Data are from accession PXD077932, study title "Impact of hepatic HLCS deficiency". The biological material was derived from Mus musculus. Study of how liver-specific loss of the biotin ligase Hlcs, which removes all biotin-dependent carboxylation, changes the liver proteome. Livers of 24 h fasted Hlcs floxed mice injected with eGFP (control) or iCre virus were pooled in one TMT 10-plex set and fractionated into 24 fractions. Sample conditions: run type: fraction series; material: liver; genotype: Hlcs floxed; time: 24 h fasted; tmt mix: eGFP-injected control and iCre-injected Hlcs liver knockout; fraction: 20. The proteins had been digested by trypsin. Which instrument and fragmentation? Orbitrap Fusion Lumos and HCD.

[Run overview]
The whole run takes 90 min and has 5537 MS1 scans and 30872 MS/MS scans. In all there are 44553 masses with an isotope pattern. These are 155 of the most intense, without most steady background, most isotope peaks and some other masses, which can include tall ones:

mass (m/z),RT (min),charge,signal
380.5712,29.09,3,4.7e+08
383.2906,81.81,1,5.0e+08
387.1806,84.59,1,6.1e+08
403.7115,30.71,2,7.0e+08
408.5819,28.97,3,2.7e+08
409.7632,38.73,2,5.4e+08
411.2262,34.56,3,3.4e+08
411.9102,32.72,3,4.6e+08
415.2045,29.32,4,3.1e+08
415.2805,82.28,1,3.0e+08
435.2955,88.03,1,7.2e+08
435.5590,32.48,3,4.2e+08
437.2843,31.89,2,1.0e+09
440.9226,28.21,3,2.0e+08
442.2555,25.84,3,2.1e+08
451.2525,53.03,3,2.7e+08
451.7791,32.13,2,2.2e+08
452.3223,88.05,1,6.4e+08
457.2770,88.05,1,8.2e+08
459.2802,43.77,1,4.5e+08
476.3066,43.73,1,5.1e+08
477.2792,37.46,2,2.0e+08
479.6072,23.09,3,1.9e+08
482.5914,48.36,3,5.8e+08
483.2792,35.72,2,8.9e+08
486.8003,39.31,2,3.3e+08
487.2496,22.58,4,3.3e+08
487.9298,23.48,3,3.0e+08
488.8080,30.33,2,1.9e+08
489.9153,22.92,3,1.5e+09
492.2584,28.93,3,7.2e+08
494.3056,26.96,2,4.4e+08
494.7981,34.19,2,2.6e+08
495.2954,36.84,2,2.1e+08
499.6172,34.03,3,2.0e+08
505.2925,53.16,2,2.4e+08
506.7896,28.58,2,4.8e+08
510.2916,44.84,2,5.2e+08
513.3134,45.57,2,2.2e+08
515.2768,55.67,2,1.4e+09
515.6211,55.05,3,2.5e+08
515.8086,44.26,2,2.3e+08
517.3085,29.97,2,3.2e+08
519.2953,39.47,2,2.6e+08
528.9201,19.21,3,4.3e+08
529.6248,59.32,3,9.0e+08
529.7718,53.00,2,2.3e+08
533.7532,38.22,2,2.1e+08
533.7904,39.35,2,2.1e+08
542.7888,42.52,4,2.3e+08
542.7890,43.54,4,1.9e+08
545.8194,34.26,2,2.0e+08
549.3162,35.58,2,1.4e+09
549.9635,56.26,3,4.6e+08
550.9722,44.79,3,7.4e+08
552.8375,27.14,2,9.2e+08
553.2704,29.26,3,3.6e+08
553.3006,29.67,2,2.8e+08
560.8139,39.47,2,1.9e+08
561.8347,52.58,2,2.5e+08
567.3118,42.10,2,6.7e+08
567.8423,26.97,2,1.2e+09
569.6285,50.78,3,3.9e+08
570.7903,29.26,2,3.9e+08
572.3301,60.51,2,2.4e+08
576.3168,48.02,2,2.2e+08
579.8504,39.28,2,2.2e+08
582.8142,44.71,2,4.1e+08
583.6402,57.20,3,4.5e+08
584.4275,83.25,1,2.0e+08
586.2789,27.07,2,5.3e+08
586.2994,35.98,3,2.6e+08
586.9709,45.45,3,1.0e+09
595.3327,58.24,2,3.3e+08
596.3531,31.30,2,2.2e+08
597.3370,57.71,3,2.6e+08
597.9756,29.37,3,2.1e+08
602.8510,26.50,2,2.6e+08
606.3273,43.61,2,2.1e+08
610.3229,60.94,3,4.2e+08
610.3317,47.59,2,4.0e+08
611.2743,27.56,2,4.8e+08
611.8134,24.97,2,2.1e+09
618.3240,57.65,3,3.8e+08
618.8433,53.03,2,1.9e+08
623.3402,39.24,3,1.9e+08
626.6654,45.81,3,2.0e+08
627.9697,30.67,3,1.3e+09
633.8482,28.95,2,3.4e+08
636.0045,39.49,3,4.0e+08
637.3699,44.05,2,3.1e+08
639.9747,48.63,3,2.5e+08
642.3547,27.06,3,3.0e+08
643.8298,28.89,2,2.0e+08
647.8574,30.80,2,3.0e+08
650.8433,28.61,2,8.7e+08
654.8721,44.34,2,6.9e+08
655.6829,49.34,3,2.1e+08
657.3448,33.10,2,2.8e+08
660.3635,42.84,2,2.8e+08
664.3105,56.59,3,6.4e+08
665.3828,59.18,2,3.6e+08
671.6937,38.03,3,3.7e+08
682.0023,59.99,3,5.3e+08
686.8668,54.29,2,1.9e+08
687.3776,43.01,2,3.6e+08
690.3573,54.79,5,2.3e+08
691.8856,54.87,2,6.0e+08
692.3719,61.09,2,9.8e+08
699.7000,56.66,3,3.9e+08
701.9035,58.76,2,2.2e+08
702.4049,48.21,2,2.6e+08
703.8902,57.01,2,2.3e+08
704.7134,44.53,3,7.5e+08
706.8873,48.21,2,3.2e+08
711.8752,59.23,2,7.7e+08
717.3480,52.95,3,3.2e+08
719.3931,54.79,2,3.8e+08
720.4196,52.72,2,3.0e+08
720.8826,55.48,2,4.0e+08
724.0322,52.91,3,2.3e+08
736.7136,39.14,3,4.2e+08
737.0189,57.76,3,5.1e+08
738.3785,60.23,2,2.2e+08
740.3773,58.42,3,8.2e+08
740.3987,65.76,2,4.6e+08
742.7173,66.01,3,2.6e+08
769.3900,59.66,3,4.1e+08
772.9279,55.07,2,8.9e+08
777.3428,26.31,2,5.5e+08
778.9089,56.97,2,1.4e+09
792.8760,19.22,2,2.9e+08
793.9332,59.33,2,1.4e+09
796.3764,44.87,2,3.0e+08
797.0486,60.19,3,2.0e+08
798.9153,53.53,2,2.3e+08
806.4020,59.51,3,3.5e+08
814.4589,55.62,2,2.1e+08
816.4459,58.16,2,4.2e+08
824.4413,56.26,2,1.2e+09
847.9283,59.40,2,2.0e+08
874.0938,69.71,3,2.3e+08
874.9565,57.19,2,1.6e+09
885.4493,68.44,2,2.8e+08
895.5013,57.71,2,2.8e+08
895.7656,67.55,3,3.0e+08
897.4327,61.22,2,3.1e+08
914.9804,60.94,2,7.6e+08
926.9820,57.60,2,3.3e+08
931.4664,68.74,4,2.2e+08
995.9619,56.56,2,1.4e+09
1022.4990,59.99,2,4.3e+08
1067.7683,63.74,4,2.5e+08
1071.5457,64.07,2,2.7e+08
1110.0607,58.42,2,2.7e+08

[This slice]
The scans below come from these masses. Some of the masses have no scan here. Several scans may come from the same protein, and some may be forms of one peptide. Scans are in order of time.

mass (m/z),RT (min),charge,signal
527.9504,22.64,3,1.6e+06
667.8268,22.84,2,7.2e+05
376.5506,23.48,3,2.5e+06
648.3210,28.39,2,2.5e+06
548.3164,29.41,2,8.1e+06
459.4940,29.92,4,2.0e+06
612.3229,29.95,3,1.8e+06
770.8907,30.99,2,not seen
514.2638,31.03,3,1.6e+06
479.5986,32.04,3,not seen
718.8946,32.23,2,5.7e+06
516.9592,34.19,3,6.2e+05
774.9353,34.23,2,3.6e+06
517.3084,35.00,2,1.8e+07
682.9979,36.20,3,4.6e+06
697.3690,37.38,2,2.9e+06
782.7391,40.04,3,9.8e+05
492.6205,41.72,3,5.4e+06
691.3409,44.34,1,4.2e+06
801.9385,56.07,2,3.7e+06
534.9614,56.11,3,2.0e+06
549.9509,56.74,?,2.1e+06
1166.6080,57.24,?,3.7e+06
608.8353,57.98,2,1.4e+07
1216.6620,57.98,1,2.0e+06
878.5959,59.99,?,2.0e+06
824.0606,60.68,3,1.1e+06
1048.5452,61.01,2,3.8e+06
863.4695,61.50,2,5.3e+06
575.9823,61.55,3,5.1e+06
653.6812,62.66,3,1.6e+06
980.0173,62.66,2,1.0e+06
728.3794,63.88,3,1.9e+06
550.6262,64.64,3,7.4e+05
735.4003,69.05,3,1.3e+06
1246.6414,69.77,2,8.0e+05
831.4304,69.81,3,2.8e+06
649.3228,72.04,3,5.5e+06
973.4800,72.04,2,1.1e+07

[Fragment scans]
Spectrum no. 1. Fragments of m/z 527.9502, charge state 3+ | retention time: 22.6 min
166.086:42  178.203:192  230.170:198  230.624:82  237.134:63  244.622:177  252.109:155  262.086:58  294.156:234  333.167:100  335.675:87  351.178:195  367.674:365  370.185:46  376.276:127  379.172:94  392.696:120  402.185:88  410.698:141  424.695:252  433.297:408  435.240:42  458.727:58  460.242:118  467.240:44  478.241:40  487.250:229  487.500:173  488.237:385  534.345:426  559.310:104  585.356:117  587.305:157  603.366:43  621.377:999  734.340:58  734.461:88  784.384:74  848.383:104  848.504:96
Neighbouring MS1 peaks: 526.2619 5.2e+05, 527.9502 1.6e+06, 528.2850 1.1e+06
ID: HNVHVM[Oxidation]NISTGK[TMT6plex]
Est. probability: 0.99
Protein: WD repeat-containing protein 13 (Wdr13, Q91V09)
Fragment annotation:
- 230.170: tag ion
- 237.134: int. VH
- 244.622: b4++
- 252.109: b2
- 262.086: int. M[Oxidation]N
- 294.156: b5++
- 333.167: b3-H2O
- 351.178: b3
- 367.674: b6++
- 376.276: y1
- 424.695: b7++
- 433.297: y2
- 460.242: a4
- 488.237: b4
- 534.345: y3
- 559.310: a5
- 587.305: b5
- 603.366: y4-H2O
- 621.377: y4
- 734.340: b6
- 734.461: y5
- 784.384: b7-CH4SO
- 848.383: b7
- 848.504: y6

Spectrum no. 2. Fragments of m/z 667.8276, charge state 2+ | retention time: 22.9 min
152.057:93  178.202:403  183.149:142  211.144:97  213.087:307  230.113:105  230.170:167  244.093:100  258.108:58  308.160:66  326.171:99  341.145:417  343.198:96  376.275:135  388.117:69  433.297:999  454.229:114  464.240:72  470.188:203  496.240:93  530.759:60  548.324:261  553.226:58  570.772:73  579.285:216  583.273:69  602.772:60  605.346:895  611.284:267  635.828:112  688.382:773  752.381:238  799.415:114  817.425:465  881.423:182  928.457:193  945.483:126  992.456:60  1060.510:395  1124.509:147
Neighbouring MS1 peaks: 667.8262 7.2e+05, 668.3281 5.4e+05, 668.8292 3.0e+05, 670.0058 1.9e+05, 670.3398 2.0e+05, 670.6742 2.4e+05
ID: LPDQEM[Oxidation]GDGK[TMT6plex]
Est. probability: 0.99
Protein: Brefeldin A-inhibited guanine nucleotide-exchange protein 2 (Arfgef2, A2A5R2)
Fragment annotation:
- 183.149: a2
- 211.144: b2
- 213.087: int. PD
- 230.113: int. QE-CO
- 230.170: tag ion
- 244.093: int. DQ
- 258.108: int. QE
- 308.160: b3-H2O
- 326.171: b3
- 341.145: int. PDQ
- 376.275: y1
- 433.297: y2
- 454.229: b4
- 470.188: int. PDQE
- 496.240: y7-H2O++
- 548.324: y3
- 579.285: y9-CH4SO++
- 583.273: b5
- 602.772: y9-NH3++
- 605.346: y4
- 611.284: y9++
- 635.828: precursor-CH4SO++
- 688.382: y5-CH4SO
- 752.381: y5
- 817.425: y6-CH4SO
- 881.423: y6
- 945.483: y7-CH4SO
- 992.456: y7-NH3
- 1060.510: y8-CH4SO
- 1124.509: y8

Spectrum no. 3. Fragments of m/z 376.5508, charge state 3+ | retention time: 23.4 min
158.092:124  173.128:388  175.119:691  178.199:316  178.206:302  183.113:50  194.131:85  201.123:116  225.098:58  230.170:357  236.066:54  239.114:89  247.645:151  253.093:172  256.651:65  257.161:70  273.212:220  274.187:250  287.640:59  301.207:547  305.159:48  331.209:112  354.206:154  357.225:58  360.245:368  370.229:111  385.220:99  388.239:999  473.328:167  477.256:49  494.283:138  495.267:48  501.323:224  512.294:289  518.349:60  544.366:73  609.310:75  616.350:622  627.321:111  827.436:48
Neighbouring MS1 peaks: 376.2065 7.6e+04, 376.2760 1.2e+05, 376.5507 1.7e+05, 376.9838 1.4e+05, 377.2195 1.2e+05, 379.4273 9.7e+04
ID: [TMT6plex]-ASLDHTVR
Est. probability: 0.99
Protein: Peroxisomal bifunctional enzyme (Ehhadh, Q9DBM2)
Fragment annotation:
- 158.092: y1-NH3
- 173.128: int. SL-CO
- 175.119: y1
- 183.113: int. SL-H2O
- 201.123: int. SL
- 225.098: int. DH-CO
- 230.170: tag ion
- 239.114: int. HT
- 247.645: y4-H2O++
- 253.093: int. DH
- 256.651: y4++
- 257.161: y2-NH3
- 273.212: a1
- 274.187: y2
- 301.207: b1
- 305.159: y5-H2O++
- 357.225: y3-H2O
- 360.245: a2
- 370.229: b2-H2O
- 388.239: b2
- 473.328: a3
- 494.283: y4-H2O
- 495.267: y4-NH3
- 501.323: b3
- 512.294: y4
- 609.310: y5-H2O
- 616.350: b4
- 627.321: y5
- 827.436: y7

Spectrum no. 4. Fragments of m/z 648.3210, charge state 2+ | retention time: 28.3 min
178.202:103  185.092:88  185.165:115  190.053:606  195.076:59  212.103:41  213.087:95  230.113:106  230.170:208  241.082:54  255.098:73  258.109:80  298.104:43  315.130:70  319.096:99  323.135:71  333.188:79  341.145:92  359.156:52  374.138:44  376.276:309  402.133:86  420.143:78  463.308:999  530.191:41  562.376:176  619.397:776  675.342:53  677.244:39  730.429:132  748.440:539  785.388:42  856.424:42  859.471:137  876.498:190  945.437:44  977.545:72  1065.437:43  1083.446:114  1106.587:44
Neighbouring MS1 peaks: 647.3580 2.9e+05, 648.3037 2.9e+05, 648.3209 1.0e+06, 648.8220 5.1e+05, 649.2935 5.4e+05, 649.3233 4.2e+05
ID: [Acetyl]-M[Oxidation]ETQEGVSK[TMT6plex]
Est. probability: 0.99
Protein: Methenyltetrahydrofolate synthase domain-containing protein (Mthfsd, Q3URQ7)
Fragment annotation:
- 190.053: b1
- 212.103: int. TQ-H2O
- 230.113: int. TQ
- 230.170: tag ion
- 255.098: b2-CH4SO
- 258.109: int. QE
- 315.130: int. QEG
- 319.096: b2
- 341.145: int. ETQ-H2O
- 359.156: int. ETQ
- 376.276: y1
- 402.133: b3-H2O
- 420.143: b3
- 463.308: y2
- 530.191: b4-H2O
- 562.376: y3
- 619.397: y4
- 677.244: b5
- 730.429: y5-H2O
- 748.440: y5
- 859.471: y6-NH3
- 876.498: y6
- 977.545: y7
- 1106.587: y8

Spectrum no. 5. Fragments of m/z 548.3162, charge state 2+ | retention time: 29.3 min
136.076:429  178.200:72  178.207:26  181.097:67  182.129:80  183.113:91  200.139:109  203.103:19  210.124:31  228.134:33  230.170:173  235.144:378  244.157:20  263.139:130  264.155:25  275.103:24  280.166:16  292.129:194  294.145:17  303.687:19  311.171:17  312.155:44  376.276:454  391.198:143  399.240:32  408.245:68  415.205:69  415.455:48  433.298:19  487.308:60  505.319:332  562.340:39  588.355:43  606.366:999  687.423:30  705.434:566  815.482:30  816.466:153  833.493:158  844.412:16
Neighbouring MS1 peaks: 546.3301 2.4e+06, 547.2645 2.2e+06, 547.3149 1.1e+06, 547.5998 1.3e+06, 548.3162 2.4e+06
ID: VYQVTEK[TMT6plex]
Est. probability: 0.99
Protein: Transport and Golgi organization protein 1 homolog (Mia3, Q8BI84)
Fragment annotation:
- 136.076: imm(Y)
- 200.139: int. QV-CO
- 228.134: int. QV
- 230.170: tag ion
- 235.144: a2
- 263.139: b2
- 292.129: int. YQ
- 376.276: y1
- 391.198: b3
- 408.245: y5-H2O++
- 487.308: y2-H2O
- 505.319: y2
- 588.355: y3-H2O
- 606.366: y3
- 687.423: y4-H2O
- 705.434: y4
- 815.482: y5-H2O
- 816.466: y5-NH3
- 833.493: y5

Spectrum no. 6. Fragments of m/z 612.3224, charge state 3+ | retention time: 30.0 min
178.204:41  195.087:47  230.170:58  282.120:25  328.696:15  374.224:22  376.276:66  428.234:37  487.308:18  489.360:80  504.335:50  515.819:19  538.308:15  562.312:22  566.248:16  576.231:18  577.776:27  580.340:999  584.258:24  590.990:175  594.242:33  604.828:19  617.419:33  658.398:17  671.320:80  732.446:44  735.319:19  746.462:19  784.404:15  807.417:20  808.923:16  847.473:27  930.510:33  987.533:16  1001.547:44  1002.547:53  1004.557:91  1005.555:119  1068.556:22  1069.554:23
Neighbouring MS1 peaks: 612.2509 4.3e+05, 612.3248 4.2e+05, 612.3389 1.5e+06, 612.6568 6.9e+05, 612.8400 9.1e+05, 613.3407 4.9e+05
ID: RRIEEM[Oxidation]EEELQK[TMT6plex]
Est. probability: 0.90
Protein: Transport and Golgi organization protein 1 homolog (Mia3, Q8BI84)
Fragment annotation:
- 230.170: tag ion
- 376.276: y1
- 487.308: y2-NH3
- 504.335: y2
- 538.308: b4-NH3
- 590.990: precursor-CH4SO+++
- 617.419: y3
- 746.462: y4

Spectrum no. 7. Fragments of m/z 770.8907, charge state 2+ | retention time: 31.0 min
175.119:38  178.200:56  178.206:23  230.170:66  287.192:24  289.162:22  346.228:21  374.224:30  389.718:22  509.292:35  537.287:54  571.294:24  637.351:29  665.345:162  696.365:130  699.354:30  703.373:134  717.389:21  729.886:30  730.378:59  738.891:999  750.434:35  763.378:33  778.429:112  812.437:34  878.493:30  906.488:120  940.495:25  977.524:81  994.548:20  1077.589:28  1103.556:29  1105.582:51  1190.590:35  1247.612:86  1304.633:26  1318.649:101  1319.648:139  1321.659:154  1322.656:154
ID: [TMT6plex]-GSYQLQAQM[Oxidation]NR
Est. probability: 0.99
Protein: WD repeat-containing protein 13 (Wdr13, Q91V09)
Fragment annotation:
- 175.119: y1
- 230.170: tag ion
- 287.192: b1
- 289.162: y2
- 346.228: a2
- 374.224: b2
- 509.292: a3
- 537.287: b3
- 571.294: y5-CH4SO
- 637.351: a4
- 665.345: b4
- 699.354: y6-CH4SO
- 738.891: precursor-CH4SO++
- 750.434: a5
- 778.429: b5
- 812.437: y7-CH4SO
- 878.493: a6
- 906.488: b6
- 940.495: y8-CH4SO
- 977.524: b7
- 1077.589: a8
- 1103.556: y9-CH4SO
- 1105.582: b8
- 1190.590: y10-CH4SO

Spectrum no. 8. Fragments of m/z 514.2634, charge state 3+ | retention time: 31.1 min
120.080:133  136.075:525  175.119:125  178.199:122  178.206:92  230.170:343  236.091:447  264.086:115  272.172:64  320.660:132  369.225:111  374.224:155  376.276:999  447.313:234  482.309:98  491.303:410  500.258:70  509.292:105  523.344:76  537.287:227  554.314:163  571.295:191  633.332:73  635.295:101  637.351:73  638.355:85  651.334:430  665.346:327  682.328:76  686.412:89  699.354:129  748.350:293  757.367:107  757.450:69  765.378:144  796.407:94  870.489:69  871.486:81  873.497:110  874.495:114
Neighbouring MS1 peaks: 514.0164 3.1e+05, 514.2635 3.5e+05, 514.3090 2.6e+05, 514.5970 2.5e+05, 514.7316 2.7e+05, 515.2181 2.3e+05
Same neutral mass as scan 7, in a different charge state and at about the same time. The peaks in common include that scan's b2, b3, b4 and y1.
ID: [TMT6plex]-GSYQLQAQM[Oxidation]NR
Est. probability: 0.98
Protein: WD repeat-containing protein 13 (Wdr13, Q91V09)
Fragment annotation:
- 136.075: imm(Y)
- 175.119: y1
- 230.170: tag ion
- 374.224: b2
- 500.258: y4-CH4SO
- 509.292: a3
- 537.287: b3
- 571.295: y5-CH4SO
- 635.295: y5
- 637.351: a4
- 665.346: b4
- 699.354: y6-CH4SO

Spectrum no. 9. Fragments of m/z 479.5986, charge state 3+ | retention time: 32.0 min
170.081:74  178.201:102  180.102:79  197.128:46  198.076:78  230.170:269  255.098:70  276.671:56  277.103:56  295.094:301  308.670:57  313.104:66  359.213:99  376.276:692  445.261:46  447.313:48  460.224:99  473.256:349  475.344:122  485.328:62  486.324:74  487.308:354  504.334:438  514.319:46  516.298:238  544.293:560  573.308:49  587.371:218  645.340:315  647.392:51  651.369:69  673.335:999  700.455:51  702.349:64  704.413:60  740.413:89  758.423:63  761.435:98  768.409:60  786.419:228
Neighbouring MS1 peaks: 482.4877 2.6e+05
ID: [TMT6plex]-ENAELM[Oxidation]QK[TMT6plex]
Est. probability: 0.99
Protein: Transport and Golgi organization protein 1 homolog (Mia3, Q8BI84)
Fragment annotation:
- 230.170: tag ion
- 359.213: b1
- 376.276: y1
- 445.261: a2
- 473.256: b2
- 486.324: y2-H2O
- 487.308: y2-NH3
- 504.334: y2
- 516.298: a3
- 544.293: b3
- 587.371: y3-CH4SO
- 645.340: a4
- 651.369: y3
- 673.335: b4
- 700.455: y4-CH4SO
- 758.423: a5
- 768.409: b5-H2O
- 786.419: b5

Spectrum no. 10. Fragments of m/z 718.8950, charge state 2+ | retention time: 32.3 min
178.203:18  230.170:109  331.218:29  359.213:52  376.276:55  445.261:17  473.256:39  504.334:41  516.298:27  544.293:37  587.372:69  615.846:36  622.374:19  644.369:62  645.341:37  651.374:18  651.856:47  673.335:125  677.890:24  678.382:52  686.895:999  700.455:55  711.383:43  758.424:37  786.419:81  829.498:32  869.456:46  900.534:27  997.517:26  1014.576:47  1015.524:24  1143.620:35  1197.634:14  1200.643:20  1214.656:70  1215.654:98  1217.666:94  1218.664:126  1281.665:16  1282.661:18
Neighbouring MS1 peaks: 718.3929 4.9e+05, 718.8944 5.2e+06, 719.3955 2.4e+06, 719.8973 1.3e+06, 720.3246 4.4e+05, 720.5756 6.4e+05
Same neutral mass as scan 9, in a different charge state and at about the same time. The peaks in common include scan 9's b1, b2, b3, b4, b5, y1, y2 and y3.
ID: [TMT6plex]-ENAELM[Oxidation]QK[TMT6plex]
Est. probability: 0.99
Protein: Transport and Golgi organization protein 1 homolog (Mia3, Q8BI84)
Fragment annotation:
- 230.170: tag ion
- 331.218: a1
- 359.213: b1
- 376.276: y1
- 445.261: a2
- 473.256: b2
- 504.334: y2
- 516.298: a3
- 544.293: b3
- 587.372: y3-CH4SO
- 645.341: a4
- 651.374: y3
- 673.335: b4
- 686.895: precursor-CH4SO++
- 700.455: y4-CH4SO
- 758.424: a5
- 786.419: b5
- 829.498: y5-CH4SO
- 869.456: b6-CH4SO
- 900.534: y6-CH4SO
- 997.517: b7-CH4SO
- 1014.576: y7-CH4SO

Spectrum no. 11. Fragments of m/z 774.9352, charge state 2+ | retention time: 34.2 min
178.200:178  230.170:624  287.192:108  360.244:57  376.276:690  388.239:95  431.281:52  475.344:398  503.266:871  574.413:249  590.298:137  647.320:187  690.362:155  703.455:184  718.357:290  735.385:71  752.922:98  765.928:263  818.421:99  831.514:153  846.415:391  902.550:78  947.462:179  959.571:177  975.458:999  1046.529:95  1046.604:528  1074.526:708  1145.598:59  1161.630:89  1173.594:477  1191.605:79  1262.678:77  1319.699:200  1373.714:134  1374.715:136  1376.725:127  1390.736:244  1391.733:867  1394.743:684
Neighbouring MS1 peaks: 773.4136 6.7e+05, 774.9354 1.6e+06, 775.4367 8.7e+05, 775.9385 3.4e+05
ID: [TMT6plex]-GTDSGAQEVVK[TMT6plex]
Est. probability: 0.99
Protein: Brefeldin A-inhibited guanine nucleotide-exchange protein 2 (Arfgef2, A2A5R2)
Fragment annotation:
- 230.170: tag ion
- 287.192: b1
- 360.244: a2
- 376.276: y1
- 388.239: b2
- 475.344: y2
- 503.266: b3
- 574.413: y3
- 590.298: b4
- 647.320: b5
- 690.362: a6
- 703.455: y4
- 718.357: b6
- 765.928: precursor-H2O++
- 818.421: a7
- 831.514: y5
- 846.415: b7
- 902.550: y6
- 947.462: a8
- 959.571: y7
- 975.458: b8
- 1046.529: a9
- 1046.604: y8
- 1074.526: b9
- 1145.598: a10
- 1161.630: y9
- 1173.594: b10
- 1262.678: y10

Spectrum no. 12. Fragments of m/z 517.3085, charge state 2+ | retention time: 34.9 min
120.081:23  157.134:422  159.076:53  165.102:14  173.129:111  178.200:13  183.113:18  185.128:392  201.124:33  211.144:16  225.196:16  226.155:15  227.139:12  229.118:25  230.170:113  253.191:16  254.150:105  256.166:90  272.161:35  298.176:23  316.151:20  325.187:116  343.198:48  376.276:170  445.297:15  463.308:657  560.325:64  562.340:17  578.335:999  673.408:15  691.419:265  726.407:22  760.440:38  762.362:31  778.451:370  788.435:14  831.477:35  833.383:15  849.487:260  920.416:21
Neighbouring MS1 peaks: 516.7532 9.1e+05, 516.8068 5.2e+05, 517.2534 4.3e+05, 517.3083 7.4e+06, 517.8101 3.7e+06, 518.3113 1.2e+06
ID: ALASIDSK[TMT6plex]
Est. probability: 0.99
Protein: Vinculin (Vcl, Q64727)
Fragment annotation:
- 157.134: a2
- 159.076: int. AS
- 173.129: int. SI-CO
- 183.113: int. SI-H2O
- 185.128: b2
- 201.124: int. SI
- 229.118: int. ID
- 230.170: tag ion
- 254.150: int. LAS-H2O
- 256.166: b3
- 272.161: int. LAS
- 316.151: int. SID
- 325.187: b4-H2O
- 343.198: b4
- 376.276: y1
- 445.297: y2-H2O
- 463.308: y2
- 560.325: y3-H2O
- 578.335: y3
- 673.408: y4-H2O
- 691.419: y4
- 760.440: y5-H2O
- 778.451: y5
- 831.477: y6-H2O
- 849.487: y6

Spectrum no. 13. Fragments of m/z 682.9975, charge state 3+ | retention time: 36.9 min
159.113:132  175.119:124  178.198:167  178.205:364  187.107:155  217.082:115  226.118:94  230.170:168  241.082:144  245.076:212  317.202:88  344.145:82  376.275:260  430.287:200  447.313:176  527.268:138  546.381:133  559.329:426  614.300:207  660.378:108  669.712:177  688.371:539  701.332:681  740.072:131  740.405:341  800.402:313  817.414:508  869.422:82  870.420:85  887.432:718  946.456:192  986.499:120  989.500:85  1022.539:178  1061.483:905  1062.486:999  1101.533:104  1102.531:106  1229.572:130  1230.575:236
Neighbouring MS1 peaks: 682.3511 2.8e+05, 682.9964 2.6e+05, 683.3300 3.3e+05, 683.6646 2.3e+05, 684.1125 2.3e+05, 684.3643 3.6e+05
ID: [TMT6plex]-SIEEEEDVSVSSSHQR
Est. probability: 0.99
Protein: Transport and Golgi organization protein 1 homolog (Mia3, Q8BI84)
Fragment annotation:
- 159.113: int. VS-CO
- 175.119: y1
- 187.107: int. VS
- 217.082: int. ED-CO
- 230.170: tag ion
- 245.076: int. ED
- 317.202: b1
- 344.145: int. EDV
- 430.287: b2
- 527.268: y4
- 559.329: b3
- 614.300: y5
- 660.378: a4
- 688.371: b4
- 701.332: y6
- 800.402: y7
- 817.414: b5
- 869.422: y8-H2O
- 870.420: y8-H2O isotope
- 887.432: y8
- 946.456: b6
- 986.499: y9
- 1061.483: b7
- 1062.486: b7 isotope
- 1101.533: y10
- 1102.531: y10 isotope
- 1229.572: b9-H2O
- 1230.575: y11

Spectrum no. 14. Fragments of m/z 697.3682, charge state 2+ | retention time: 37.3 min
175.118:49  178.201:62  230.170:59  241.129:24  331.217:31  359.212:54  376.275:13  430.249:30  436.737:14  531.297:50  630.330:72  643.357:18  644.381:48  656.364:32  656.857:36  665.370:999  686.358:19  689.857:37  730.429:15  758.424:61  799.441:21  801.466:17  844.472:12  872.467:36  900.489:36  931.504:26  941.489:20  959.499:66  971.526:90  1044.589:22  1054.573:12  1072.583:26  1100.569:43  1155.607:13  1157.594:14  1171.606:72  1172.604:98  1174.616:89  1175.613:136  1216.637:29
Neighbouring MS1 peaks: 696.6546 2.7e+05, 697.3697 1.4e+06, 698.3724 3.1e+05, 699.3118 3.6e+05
ID: [TMT6plex]-EATLNNSLM[Oxidation]R
Est. probability: 0.99
Protein: Kinesin family member 13B (Kif13b, A0A286YCV9)
Fragment annotation:
- 175.118: y1
- 230.170: tag ion
- 331.217: a1
- 359.212: b1
- 430.249: b2
- 531.297: b3
- 644.381: b4
- 665.370: precursor-CH4SO++
- 686.358: y6-CH4SO
- 730.429: a5
- 758.424: b5
- 799.441: y7-CH4SO
- 844.472: a6
- 872.467: b6
- 900.489: y8-CH4SO
- 931.504: a7
- 941.489: b7-H2O
- 959.499: b7
- 971.526: y9-CH4SO
- 1044.589: a8
- 1054.573: b8-H2O
- 1072.583: b8

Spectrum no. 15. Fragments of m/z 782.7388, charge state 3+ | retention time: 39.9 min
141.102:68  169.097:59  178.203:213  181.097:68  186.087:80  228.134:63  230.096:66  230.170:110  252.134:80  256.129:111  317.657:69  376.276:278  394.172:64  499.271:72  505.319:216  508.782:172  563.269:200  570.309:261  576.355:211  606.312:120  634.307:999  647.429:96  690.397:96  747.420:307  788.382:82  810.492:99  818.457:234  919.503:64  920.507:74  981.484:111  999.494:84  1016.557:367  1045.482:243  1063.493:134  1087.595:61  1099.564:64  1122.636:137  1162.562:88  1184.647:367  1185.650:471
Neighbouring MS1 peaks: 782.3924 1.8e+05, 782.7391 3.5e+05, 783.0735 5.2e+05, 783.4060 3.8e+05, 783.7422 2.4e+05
ID: [TMT6plex]-DM[Oxidation]AAPGTSSVPAPTAGNAEK[TMT6plex]
Est. probability: 0.99
Protein: Probable ATP-dependent RNA helicase DDX46 (Ddx46, Q569Z5)
Fragment annotation:
- 141.102: int. AP-CO
- 169.097: int. AP
- 186.087: int. NA
- 230.170: tag ion
- 256.129: int. PGT
- 376.276: y1
- 499.271: b3-CH4SO
- 505.319: y2
- 508.782: y8++
- 563.269: b3
- 570.309: b4-CH4SO
- 576.355: y3
- 606.312: a4
- 634.307: b4
- 690.397: y4
- 747.420: y5
- 788.382: b6
- 818.457: y6
- 919.503: y7
- 920.507: y7 isotope
- 999.494: b9-CH4SO
- 1016.557: y8
- 1045.482: b9-H2O
- 1063.493: b9
- 1087.595: y9
- 1162.562: b10
- 1184.647: y10
- 1185.650: y10 isotope

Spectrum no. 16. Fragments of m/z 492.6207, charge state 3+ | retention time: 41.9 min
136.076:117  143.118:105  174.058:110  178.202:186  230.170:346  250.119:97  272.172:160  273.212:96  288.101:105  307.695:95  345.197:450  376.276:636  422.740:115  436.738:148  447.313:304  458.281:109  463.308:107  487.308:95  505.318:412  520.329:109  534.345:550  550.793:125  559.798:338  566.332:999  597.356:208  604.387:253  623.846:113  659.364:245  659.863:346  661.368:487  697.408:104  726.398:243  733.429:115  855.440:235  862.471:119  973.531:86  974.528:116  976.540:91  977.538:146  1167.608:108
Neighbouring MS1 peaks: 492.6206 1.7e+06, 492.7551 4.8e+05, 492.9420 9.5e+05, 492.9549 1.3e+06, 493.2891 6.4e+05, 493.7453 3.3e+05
ID: [TMT6plex]-DLREEVEK[TMT6plex]
Est. probability: 0.99
Protein: Kinesin family member 13B (Kif13b, A0A286YCV9)
Fragment annotation:
- 230.170: tag ion
- 307.695: b3++
- 345.197: b1
- 376.276: y1
- 436.738: b5++
- 458.281: b2
- 487.308: y2-H2O
- 505.318: y2
- 550.793: b7++
- 566.332: y7++
- 597.356: b3-NH3
- 604.387: y3
- 726.398: b4-NH3
- 733.429: y4
- 855.440: b5-NH3
- 862.471: y5

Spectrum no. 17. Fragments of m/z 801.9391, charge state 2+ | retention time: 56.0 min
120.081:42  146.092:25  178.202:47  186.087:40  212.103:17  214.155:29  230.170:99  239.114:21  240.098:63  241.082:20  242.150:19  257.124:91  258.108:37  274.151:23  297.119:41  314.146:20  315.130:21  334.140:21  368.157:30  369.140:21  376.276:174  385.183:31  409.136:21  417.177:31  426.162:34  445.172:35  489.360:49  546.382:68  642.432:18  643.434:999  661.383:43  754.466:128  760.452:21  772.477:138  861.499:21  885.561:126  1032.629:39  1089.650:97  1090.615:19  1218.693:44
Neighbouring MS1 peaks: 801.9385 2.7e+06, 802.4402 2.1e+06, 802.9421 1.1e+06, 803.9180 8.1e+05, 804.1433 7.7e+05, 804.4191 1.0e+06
ID: AGQQEGFLEPGLK[TMT6plex]
Est. probability: 0.99
Protein: Transport and Golgi organization protein 1 homolog (Mia3, Q8BI84)
Fragment annotation:
- 120.081: imm(F)
- 186.087: int. GQ
- 230.170: tag ion
- 239.114: b3-H2O
- 240.098: b3-NH3
- 257.124: b3
- 258.108: int. QE
- 297.119: int. QEG-H2O
- 314.146: int. GQQ
- 315.130: int. QEG
- 334.140: int. EGF
- 368.157: b4-NH3
- 376.276: y1
- 385.183: b4
- 489.360: y2
- 546.382: y3
- 643.434: y4
- 754.466: y5-H2O
- 772.477: y5
- 885.561: y6
- 1032.629: y7
- 1089.650: y8
- 1218.693: y9

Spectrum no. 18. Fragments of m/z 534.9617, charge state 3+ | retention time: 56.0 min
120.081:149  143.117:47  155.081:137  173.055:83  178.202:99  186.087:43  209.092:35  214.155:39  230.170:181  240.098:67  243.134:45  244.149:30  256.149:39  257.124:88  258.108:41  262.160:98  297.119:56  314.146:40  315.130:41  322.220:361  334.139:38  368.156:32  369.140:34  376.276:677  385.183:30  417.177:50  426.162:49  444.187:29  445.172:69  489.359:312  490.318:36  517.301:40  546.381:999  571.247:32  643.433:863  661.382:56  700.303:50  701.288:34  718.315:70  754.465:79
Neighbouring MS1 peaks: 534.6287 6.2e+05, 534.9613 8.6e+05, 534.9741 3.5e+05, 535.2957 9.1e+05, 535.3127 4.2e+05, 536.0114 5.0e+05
Same neutral mass as scan 17, in a different charge state and at about the same time. The peaks in common include that scan's b3, b4, y1, y2, y3 and y4.
ID: AGQQEGFLEPGLK[TMT6plex]
Est. probability: 0.99
Protein: Transport and Golgi organization protein 1 homolog (Mia3, Q8BI84)
Fragment annotation:
- 120.081: imm(F)
- 155.081: int. PG
- 186.087: int. GQ
- 230.170: tag ion
- 240.098: b3-NH3
- 243.134: int. LE
- 257.124: b3
- 258.108: int. QE
- 297.119: int. QEG-H2O
- 314.146: int. GQQ
- 315.130: int. QEG
- 322.220: y4++
- 334.139: int. EGF
- 368.156: b4-NH3
- 376.276: y1
- 385.183: b4
- 489.359: y2
- 546.381: y3
- 571.247: b6
- 643.433: y4
- 700.303: b7-H2O
- 701.288: b7-NH3
- 718.315: b7
- 754.465: y5-H2O

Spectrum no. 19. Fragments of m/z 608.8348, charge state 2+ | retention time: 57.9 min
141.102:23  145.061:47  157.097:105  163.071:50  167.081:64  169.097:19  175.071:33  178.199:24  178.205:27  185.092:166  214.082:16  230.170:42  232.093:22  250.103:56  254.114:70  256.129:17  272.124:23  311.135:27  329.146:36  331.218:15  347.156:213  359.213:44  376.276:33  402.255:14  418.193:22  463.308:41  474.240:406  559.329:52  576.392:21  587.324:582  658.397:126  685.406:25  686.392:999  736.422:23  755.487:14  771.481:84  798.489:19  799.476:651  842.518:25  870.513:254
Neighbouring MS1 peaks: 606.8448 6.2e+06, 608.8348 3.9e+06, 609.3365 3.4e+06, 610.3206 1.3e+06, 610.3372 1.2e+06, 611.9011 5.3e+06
ID: [TMT6plex]-EDLVLAPSSG
Est. probability: 0.99
Protein: Beta-ureidopropionase (Upb1, Q8VC97)
Fragment annotation:
- 141.102: int. AP-CO
- 145.061: y2-H2O
- 157.097: int. PS-CO
- 163.071: y2
- 167.081: int. PS-H2O
- 169.097: int. AP
- 175.071: int. SS
- 185.092: int. PS
- 230.170: tag ion
- 232.093: y3-H2O
- 250.103: y3
- 254.114: int. PSS-H2O
- 256.129: int. APS
- 272.124: int. PSS
- 329.146: y4-H2O
- 331.218: a1
- 347.156: y4
- 359.213: b1
- 418.193: y5
- 474.240: b2
- 559.329: a3
- 587.324: b3
- 658.397: a4
- 686.392: b4
- 771.481: a5
- 799.476: b5
- 842.518: a6
- 870.513: b6

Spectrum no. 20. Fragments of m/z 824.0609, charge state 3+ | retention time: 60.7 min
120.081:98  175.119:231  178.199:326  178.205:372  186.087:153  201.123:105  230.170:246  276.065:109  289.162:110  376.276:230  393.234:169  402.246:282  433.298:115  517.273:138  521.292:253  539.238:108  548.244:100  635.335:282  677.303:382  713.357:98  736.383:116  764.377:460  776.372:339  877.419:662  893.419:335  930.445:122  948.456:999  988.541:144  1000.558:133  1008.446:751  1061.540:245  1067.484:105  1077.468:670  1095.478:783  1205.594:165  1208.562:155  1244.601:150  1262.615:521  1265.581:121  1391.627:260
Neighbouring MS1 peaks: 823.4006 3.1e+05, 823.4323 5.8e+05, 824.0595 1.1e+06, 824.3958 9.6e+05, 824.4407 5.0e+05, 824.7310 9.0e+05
ID: [TMT6plex]-YQNEEDSLGGSLATVC[Carbamidomethyl]DINR
Est. probability: 0.99
Protein: 2-methoxy-6-polyprenyl-1,4-benzoquinol methylase, mitochondrial (Coq5, Q9CXI0)
Fragment annotation:
- 175.119: y1
- 201.123: int. SL
- 230.170: tag ion
- 276.065: int. C[Carbamidomethyl]D
- 289.162: y2
- 393.234: b1
- 402.246: y3
- 517.273: y4
- 521.292: b2
- 635.335: b3
- 677.303: y5
- 736.383: a4
- 764.377: b4
- 776.372: y6
- 877.419: y7
- 893.419: b5
- 930.445: y8-H2O
- 948.456: y8
- 1008.446: b6
- 1061.540: y9
- 1067.484: a7
- 1077.468: b7-H2O
- 1095.478: b7
- 1205.594: y11
- 1208.562: b8
- 1244.601: y12-H2O
- 1262.615: y12
- 1265.581: b9
- 1391.627: b11-H2O

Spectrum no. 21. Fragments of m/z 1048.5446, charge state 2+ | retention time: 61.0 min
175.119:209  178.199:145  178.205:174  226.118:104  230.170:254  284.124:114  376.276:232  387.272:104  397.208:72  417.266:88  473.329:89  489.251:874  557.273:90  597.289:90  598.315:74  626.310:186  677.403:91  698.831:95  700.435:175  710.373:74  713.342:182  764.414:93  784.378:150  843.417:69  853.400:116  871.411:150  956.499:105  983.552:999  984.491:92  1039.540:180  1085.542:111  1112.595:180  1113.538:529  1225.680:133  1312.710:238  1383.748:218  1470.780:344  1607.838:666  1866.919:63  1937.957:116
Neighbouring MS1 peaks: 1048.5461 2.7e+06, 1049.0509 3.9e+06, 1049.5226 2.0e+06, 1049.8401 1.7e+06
ID: [TMT6plex]-GSDHSASLEPGELAELVR
Est. probability: 0.99
Protein: N-acetylneuraminate-9-phosphate synthase (Nans, Q99J77)
Fragment annotation:
- 175.119: y1
- 230.170: tag ion
- 284.124: int. EPG
- 387.272: y3
- 397.208: int. LEPG
- 489.251: b3
- 557.273: b9++
- 597.289: int. PGELAE
- 598.315: a4
- 626.310: b4
- 698.831: b12++
- 700.435: y6
- 713.342: b5
- 784.378: b6
- 843.417: a7
- 853.400: b7-H2O
- 871.411: b7
- 956.499: a8
- 983.552: y9
- 984.491: b8
- 1039.540: precursor-H2O++
- 1085.542: a9
- 1112.595: y10
- 1113.538: b9
- 1225.680: y11
- 1312.710: y12
- 1383.748: y13
- 1470.780: y14
- 1607.838: y15

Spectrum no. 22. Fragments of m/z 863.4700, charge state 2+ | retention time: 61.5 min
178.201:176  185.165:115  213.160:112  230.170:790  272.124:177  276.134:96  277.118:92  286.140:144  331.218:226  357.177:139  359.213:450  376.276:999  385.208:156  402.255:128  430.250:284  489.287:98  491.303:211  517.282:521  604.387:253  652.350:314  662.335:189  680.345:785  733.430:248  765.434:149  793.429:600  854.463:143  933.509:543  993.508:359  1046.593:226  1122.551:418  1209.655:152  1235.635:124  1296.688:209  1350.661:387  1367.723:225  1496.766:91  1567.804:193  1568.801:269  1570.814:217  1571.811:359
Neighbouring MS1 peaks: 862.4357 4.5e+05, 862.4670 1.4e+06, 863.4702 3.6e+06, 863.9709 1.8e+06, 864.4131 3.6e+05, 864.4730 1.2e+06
ID: [TMT6plex]-EASYIAEELDK[TMT6plex]
Est. probability: 0.99
Protein: Kinesin family member 13B (Kif13b, A0A286YCV9)
Fragment annotation:
- 230.170: tag ion
- 331.218: a1
- 359.213: b1
- 376.276: y1
- 402.255: a2
- 430.250: b2
- 489.287: a3
- 491.303: y2
- 517.282: b3
- 604.387: y3
- 652.350: a4
- 662.335: b4-H2O
- 680.345: b4
- 733.430: y4
- 765.434: a5
- 793.429: b5
- 854.463: precursor-H2O++
- 933.509: y6
- 993.508: b7
- 1046.593: y7
- 1122.551: b8
- 1209.655: y8
- 1235.635: b9
- 1296.688: y9
- 1350.661: b10
- 1367.723: y10

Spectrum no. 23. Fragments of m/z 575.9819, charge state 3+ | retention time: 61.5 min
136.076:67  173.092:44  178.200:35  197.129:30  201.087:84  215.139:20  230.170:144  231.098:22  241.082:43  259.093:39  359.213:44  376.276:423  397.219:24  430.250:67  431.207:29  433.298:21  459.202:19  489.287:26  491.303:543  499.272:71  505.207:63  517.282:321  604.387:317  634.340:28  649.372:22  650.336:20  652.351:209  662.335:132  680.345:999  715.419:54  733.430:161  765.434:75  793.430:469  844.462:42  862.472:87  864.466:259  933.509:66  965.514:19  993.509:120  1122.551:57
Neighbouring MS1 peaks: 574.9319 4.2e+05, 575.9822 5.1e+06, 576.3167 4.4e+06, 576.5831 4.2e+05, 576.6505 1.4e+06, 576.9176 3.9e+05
Same neutral mass as scan 22, at another charge and at about the same time. Shared peaks include that scan's b5, b7, b8, y1, y2, y3, y4 and y6.
ID: [TMT6plex]-EASYIAEELDK[TMT6plex]
Est. probability: 0.99
Protein: Kinesin family member 13B (Kif13b, A0A286YCV9)
Fragment annotation:
- 136.076: imm(Y)
- 173.092: int. AE-CO
- 201.087: int. AE
- 230.170: tag ion
- 231.098: int. EE-CO
- 241.082: int. EE-H2O
- 259.093: int. EE
- 359.213: b1
- 376.276: y1
- 430.250: b2
- 489.287: a3
- 491.303: y2
- 499.272: b3-H2O
- 517.282: b3
- 604.387: y3
- 652.351: a4
- 662.335: b4-H2O
- 680.345: b4
- 715.419: y4-H2O
- 733.430: y4
- 765.434: a5
- 793.430: b5
- 844.462: y5-H2O
- 862.472: y5
- 864.466: b6
- 933.509: y6
- 965.514: a7
- 993.509: b7
- 1122.551: b8

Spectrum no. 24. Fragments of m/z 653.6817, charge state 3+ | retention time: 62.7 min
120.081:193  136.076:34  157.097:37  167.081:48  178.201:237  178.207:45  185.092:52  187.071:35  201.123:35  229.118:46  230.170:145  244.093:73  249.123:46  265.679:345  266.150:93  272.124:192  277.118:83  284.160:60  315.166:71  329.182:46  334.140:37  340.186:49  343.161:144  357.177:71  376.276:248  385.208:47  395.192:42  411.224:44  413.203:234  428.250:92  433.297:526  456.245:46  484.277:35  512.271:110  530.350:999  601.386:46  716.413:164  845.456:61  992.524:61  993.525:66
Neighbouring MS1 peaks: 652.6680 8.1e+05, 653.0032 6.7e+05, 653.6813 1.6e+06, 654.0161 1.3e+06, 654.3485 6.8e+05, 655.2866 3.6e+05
ID: VGDAIPSVEVFEGEPGK[TMT6plex]
Est. probability: 0.99
Protein: Peroxiredoxin-5, mitochondrial (Prdx5, P99029)
Fragment annotation:
- 120.081: imm(F)
- 157.097: b2
- 167.081: int. PS-H2O
- 185.092: int. PS
- 187.071: int. DA
- 201.123: int. VE-CO
- 229.118: int. VE
- 230.170: tag ion
- 244.093: int. GDA
- 249.123: int. FE-CO
- 265.679: y3++
- 266.150: int. PSV-H2O
- 272.124: b3
- 277.118: int. FE
- 284.160: int. PSV
- 315.166: a4
- 334.140: int. FEG
- 343.161: b4
- 357.177: int. GDAI
- 376.276: y1
- 413.203: int. PSVE
- 428.250: a5
- 433.297: y2
- 456.245: b5
- 512.271: int. PSVEV
- 530.350: y3
- 716.413: y5
- 845.456: y6
- 992.524: y7
- 993.525: y7 isotope

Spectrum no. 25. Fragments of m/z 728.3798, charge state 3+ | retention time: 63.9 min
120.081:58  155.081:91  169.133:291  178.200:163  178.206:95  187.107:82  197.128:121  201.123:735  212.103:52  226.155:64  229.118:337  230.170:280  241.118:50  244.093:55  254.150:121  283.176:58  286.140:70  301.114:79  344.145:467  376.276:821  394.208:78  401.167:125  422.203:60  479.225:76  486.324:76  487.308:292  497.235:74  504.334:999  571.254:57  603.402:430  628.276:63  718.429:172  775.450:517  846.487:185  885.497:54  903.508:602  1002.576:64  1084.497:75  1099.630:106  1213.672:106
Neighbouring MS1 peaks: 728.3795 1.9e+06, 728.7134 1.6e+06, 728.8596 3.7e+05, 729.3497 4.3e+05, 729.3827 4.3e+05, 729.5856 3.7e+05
ID: DIDLGPVMEGGPVGAGDVQK[TMT6plex]
Est. probability: 0.99
Protein: Transport and Golgi organization protein 1 homolog (Mia3, Q8BI84)
Fragment annotation:
- 155.081: int. GP
- 169.133: int. PV-CO
- 197.128: int. PV
- 201.123: a2
- 212.103: int. GGP
- 229.118: b2
- 230.170: tag ion
- 244.093: int. EGG
- 254.150: int. GPV
- 286.140: int. DLG
- 301.114: int. GAGD
- 344.145: b3
- 376.276: y1
- 486.324: y2-H2O
- 487.308: y2-NH3
- 497.235: int. PVGAGD
- 504.334: y2
- 571.254: int. PVMEGG
- 603.402: y3
- 718.429: y4
- 775.450: y5
- 846.487: y6
- 885.497: y7-H2O
- 903.508: y7
- 1002.576: y8
- 1084.497: b11
- 1099.630: y9
- 1213.672: y11

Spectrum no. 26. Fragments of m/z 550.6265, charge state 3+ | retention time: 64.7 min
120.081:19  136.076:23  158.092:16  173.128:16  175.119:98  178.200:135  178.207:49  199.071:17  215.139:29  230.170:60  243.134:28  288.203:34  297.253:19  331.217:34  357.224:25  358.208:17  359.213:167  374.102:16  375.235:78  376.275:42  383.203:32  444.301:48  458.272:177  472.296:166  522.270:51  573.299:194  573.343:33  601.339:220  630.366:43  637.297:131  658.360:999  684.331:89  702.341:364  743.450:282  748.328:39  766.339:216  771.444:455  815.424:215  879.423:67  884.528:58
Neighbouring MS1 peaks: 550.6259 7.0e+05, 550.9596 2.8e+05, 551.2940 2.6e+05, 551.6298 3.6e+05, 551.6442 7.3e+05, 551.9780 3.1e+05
ID: [TMT6plex]-ELEGLLEDM[Oxidation]SIR
Est. probability: 0.99
Protein: Transport and Golgi organization protein 1 homolog (Mia3, Q8BI84)
Fragment annotation:
- 158.092: y1-NH3
- 175.119: y1
- 215.139: int. LE-CO
- 230.170: tag ion
- 243.134: int. LE
- 288.203: y2
- 331.217: a1
- 357.224: y3-H2O
- 358.208: y3-NH3
- 359.213: b1
- 375.235: y3
- 444.301: a2
- 458.272: y4-CH4SO
- 472.296: b2
- 522.270: y4
- 573.299: y5-CH4SO
- 573.343: a3
- 601.339: b3
- 630.366: a4
- 637.297: y5
- 658.360: b4
- 702.341: y6-CH4SO
- 743.450: a5
- 748.328: y6-H2O
- 766.339: y6
- 771.444: b5
- 815.424: y7-CH4SO
- 879.423: y7
- 884.528: b6

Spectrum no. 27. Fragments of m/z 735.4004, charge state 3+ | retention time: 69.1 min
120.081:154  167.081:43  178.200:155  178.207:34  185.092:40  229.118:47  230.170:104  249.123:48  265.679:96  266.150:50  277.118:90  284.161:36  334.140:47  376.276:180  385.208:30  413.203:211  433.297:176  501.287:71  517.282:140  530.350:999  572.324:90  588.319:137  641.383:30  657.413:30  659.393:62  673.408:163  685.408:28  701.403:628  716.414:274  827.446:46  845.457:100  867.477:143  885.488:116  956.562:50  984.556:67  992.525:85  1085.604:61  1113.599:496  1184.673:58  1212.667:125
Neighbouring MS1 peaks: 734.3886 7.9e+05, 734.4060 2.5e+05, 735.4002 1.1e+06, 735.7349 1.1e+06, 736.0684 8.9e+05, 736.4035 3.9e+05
ID: no peptide assigned

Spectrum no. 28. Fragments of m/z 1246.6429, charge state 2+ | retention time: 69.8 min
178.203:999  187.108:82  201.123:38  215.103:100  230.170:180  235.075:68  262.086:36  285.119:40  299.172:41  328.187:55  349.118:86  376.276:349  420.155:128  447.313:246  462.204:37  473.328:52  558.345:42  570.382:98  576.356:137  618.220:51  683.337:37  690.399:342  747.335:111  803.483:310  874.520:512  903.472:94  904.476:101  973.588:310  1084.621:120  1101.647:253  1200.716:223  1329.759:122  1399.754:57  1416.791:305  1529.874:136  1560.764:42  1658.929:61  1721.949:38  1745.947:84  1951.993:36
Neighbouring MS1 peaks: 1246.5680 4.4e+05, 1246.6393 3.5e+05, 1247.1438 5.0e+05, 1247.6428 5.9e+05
ID: DVISM[Oxidation]NASELSEVQVALNEAK[TMT6plex]
Est. probability: 0.99
Protein: Transport and Golgi organization protein 1 homolog (Mia3, Q8BI84)
Fragment annotation:
- 187.108: a2
- 201.123: int. IS
- 215.103: b2
- 230.170: tag ion
- 235.075: int. SM[Oxidation]
- 262.086: int. M[Oxidation]N
- 299.172: int. QVA
- 328.187: b3
- 349.118: int. SM[Oxidation]N
- 376.276: y1
- 420.155: int. SM[Oxidation]NA
- 447.313: y2
- 462.204: int. ISM[Oxidation]N
- 558.345: y3-H2O
- 576.356: y3
- 683.337: b7-CH4SO
- 690.399: y4
- 747.335: b7
- 803.483: y5
- 874.520: y6
- 973.588: y7
- 1084.621: y8-NH3
- 1101.647: y8
- 1200.716: y9
- 1329.759: y10
- 1399.754: y11-NH3
- 1416.791: y11
- 1529.874: y12
- 1658.929: y13
- 1745.947: y14

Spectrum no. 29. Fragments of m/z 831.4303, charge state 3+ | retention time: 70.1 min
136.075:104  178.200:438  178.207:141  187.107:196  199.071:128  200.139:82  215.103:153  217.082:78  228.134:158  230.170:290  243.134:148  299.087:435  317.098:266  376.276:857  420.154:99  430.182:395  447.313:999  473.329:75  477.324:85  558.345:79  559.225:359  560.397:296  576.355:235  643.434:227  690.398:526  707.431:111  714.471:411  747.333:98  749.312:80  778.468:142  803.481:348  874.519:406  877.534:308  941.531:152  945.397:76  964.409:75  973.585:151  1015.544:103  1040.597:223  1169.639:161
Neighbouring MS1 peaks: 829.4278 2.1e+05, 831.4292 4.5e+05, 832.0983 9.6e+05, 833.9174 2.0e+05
The same neutral mass as scan 28, at another charge and at about the same time. Recurring here: scan 28's b7, y1, y2, y3, y4, y5, y6 and y7.
ID: DVISM[Oxidation]NASELSEVQVALNEAK[TMT6plex]
Est. probability: 0.90
Protein: Transport and Golgi organization protein 1 homolog (Mia3, Q8BI84)
Fragment annotation:
- 187.107: a2
- 199.071: int. SE-H2O
- 200.139: int. VQ-CO
- 215.103: b2
- 217.082: int. SE
- 228.134: int. VQ
- 230.170: tag ion
- 243.134: int. EL
- 376.276: y1
- 420.154: int. SM[Oxidation]NA
- 447.313: y2
- 558.345: y3-H2O
- 576.355: y3
- 690.398: y4
- 747.333: b7
- 803.481: y5
- 874.519: y6
- 945.397: b9-H2O
- 973.585: y7

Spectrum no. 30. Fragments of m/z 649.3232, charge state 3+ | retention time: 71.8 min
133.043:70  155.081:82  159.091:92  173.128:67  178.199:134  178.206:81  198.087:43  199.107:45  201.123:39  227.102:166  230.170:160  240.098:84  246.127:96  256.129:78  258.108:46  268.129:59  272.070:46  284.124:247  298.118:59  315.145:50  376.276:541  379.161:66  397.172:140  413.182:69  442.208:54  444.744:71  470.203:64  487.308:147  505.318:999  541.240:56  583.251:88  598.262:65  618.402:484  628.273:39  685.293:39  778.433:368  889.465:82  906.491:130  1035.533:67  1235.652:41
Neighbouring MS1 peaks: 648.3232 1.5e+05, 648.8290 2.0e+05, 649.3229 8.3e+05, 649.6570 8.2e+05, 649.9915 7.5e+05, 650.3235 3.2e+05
ID: [Acetyl]-AGPEWQSLEQC[Carbamidomethyl]LEK[TMT6plex]
Est. probability: 0.99
Protein: Beta-ureidopropionase (Upb1, Q8VC97)
Fragment annotation:
- 133.043: imm(C(cam))
- 155.081: int. GP
- 159.091: imm(W)
- 173.128: int. SL-CO
- 199.107: int. PE-CO
- 201.123: int. SL
- 227.102: int. PE
- 230.170: tag ion
- 240.098: int. EQ-H2O
- 258.108: int. EQ
- 268.129: b3
- 284.124: int. GPE
- 315.145: int. WQ
- 376.276: y1
- 379.161: b4-H2O
- 397.172: b4
- 413.182: int. PEW
- 444.744: y5-H2O++
- 470.203: int. GPEW
- 487.308: y2-H2O
- 505.318: y2
- 541.240: int. PEWQ
- 583.251: b5
- 618.402: y3
- 628.273: int. PEWQS
- 778.433: y4
- 889.465: y5-NH3
- 906.491: y5
- 1035.533: y6
- 1235.652: y8

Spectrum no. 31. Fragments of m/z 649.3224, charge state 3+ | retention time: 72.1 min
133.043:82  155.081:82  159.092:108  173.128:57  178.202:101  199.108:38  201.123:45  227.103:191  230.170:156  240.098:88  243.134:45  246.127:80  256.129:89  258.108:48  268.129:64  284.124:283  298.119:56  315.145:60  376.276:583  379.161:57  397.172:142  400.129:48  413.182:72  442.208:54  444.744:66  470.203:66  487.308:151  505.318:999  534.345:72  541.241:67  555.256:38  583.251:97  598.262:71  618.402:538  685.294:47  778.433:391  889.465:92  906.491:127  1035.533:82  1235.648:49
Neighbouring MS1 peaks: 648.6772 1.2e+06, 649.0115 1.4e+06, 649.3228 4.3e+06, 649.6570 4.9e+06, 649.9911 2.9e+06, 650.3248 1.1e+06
The same precursor as scan 30 and at about the same time. Recurring here: scan 30's b5, y1, y2, y3, y4, y5, y6 and y8.
ID: [Acetyl]-AGPEWQSLEQC[Carbamidomethyl]LEK[TMT6plex]
Est. probability: 0.99
Protein: Beta-ureidopropionase (Upb1, Q8VC97)
Fragment annotation:
- 133.043: imm(C(cam))
- 155.081: int. GP
- 159.092: imm(W)
- 173.128: int. SL-CO
- 199.108: int. PE-CO
- 201.123: int. SL
- 227.103: int. PE
- 230.170: tag ion
- 240.098: int. EQ-H2O
- 243.134: int. LE
- 258.108: int. EQ
- 268.129: b3
- 284.124: int. GPE
- 315.145: int. WQ
- 376.276: y1
- 379.161: b4-H2O
- 397.172: b4
- 413.182: int. PEW
- 444.744: y5-H2O++
- 470.203: int. GPEW
- 487.308: y2-H2O
- 505.318: y2
- 541.241: int. PEWQ
- 555.256: a5
- 583.251: b5
- 618.402: y3
- 778.433: y4
- 889.465: y5-NH3
- 906.491: y5
- 1035.533: y6
- 1235.648: y8

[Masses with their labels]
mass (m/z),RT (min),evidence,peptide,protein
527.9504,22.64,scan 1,HNVHVM[Oxidation]NISTGK[TMT6plex],Wdr13
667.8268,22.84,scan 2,LPDQEM[Oxidation]GDGK[TMT6plex],Arfgef2
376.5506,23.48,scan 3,[TMT6plex]-ASLDHTVR,Ehhadh
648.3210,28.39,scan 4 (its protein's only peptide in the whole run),[Acetyl]-M[Oxidation]ETQEGVSK[TMT6plex],Mthfsd (rests on one peptide)
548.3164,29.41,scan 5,VYQVTEK[TMT6plex],Mia3
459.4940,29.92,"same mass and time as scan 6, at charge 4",RRIEEM[Oxidation]EEELQK[TMT6plex],Mia3
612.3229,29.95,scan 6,RRIEEM[Oxidation]EEELQK[TMT6plex],Mia3
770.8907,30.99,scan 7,[TMT6plex]-GSYQLQAQM[Oxidation]NR,Wdr13
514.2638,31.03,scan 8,[TMT6plex]-GSYQLQAQM[Oxidation]NR,Wdr13
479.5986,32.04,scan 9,[TMT6plex]-ENAELM[Oxidation]QK[TMT6plex],Mia3
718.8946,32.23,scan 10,[TMT6plex]-ENAELM[Oxidation]QK[TMT6plex],Mia3
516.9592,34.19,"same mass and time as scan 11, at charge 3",[TMT6plex]-GTDSGAQEVVK[TMT6plex],Arfgef2
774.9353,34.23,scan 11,[TMT6plex]-GTDSGAQEVVK[TMT6plex],Arfgef2
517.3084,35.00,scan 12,ALASIDSK[TMT6plex],Vcl
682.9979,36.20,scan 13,[TMT6plex]-SIEEEEDVSVSSSHQR,Mia3
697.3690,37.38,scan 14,[TMT6plex]-EATLNNSLM[Oxidation]R,Kif13b
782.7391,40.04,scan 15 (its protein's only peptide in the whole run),[TMT6plex]-DM[Oxidation]AAPGTSSVPAPTAGNAEK[TMT6plex],Ddx46 (rests on one peptide)
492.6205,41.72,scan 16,[TMT6plex]-DLREEVEK[TMT6plex],Kif13b
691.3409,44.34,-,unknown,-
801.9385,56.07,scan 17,AGQQEGFLEPGLK[TMT6plex],Mia3
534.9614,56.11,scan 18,AGQQEGFLEPGLK[TMT6plex],Mia3
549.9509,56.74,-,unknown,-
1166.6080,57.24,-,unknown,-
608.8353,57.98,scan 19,[TMT6plex]-EDLVLAPSSG,Upb1
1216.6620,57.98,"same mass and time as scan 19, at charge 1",[TMT6plex]-EDLVLAPSSG,Upb1
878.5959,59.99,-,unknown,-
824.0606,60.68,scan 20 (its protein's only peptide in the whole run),[TMT6plex]-YQNEEDSLGGSLATVC[Carbamidomethyl]DINR,Coq5 (rests on one peptide)
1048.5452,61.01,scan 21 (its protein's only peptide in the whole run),[TMT6plex]-GSDHSASLEPGELAELVR,Nans (rests on one peptide)
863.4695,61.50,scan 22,[TMT6plex]-EASYIAEELDK[TMT6plex],Kif13b
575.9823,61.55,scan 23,[TMT6plex]-EASYIAEELDK[TMT6plex],Kif13b
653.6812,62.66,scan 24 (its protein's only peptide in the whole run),VGDAIPSVEVFEGEPGK[TMT6plex],Prdx5 (rests on one peptide)
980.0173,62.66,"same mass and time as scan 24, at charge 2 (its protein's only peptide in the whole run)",VGDAIPSVEVFEGEPGK[TMT6plex],Prdx5 (rests on one peptide)
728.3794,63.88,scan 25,DIDLGPVMEGGPVGAGDVQK[TMT6plex],Mia3
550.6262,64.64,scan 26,[TMT6plex]-ELEGLLEDM[Oxidation]SIR,Mia3
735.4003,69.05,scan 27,unknown,-
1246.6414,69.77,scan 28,DVISM[Oxidation]NASELSEVQVALNEAK[TMT6plex],Mia3
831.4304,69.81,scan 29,DVISM[Oxidation]NASELSEVQVALNEAK[TMT6plex],Mia3
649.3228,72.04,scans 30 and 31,[Acetyl]-AGPEWQSLEQC[Carbamidomethyl]LEK[TMT6plex],Upb1
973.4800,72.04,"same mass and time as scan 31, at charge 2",[Acetyl]-AGPEWQSLEQC[Carbamidomethyl]LEK[TMT6plex],Upb1

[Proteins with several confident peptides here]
- Scans 1, 7 and 8: 2 peptides of WD repeat-containing protein 13 (Wdr13, Q91V09). These scans cover residues 115-125 and 283-294 of its 485 residues.
- Scans 2 and 11: 2 peptides of Brefeldin A-inhibited guanine nucleotide-exchange protein 2 (Arfgef2, A2A5R2). These scans cover residues 287-297 and 603-612 of its 1792 residues.
- Scans 5, 6, 9, 10, 13, 17, 18, 25, 26, 28 and 29: 8 peptides of Transport and Golgi organization protein 1 homolog (Mia3, Q8BI84). These scans cover residues 395-410, 590-602, 928-939, 1135-1154, 1235-1241, 1253-1260, 1343-1363 and 1598-1609 of its 1930 residues.
- Scans 14, 16, 22 and 23: 3 peptides of Kinesin family member 13B (Kif13b, A0A286YCV9). These scans cover residues 370-377, 676-685 and 699-709 of its 1847 residues.
- Scans 19, 30 and 31: 2 peptides of Beta-ureidopropionase (Upb1, Q8VC97). These scans cover residues 2-15 and 384-393 of its 393 residues.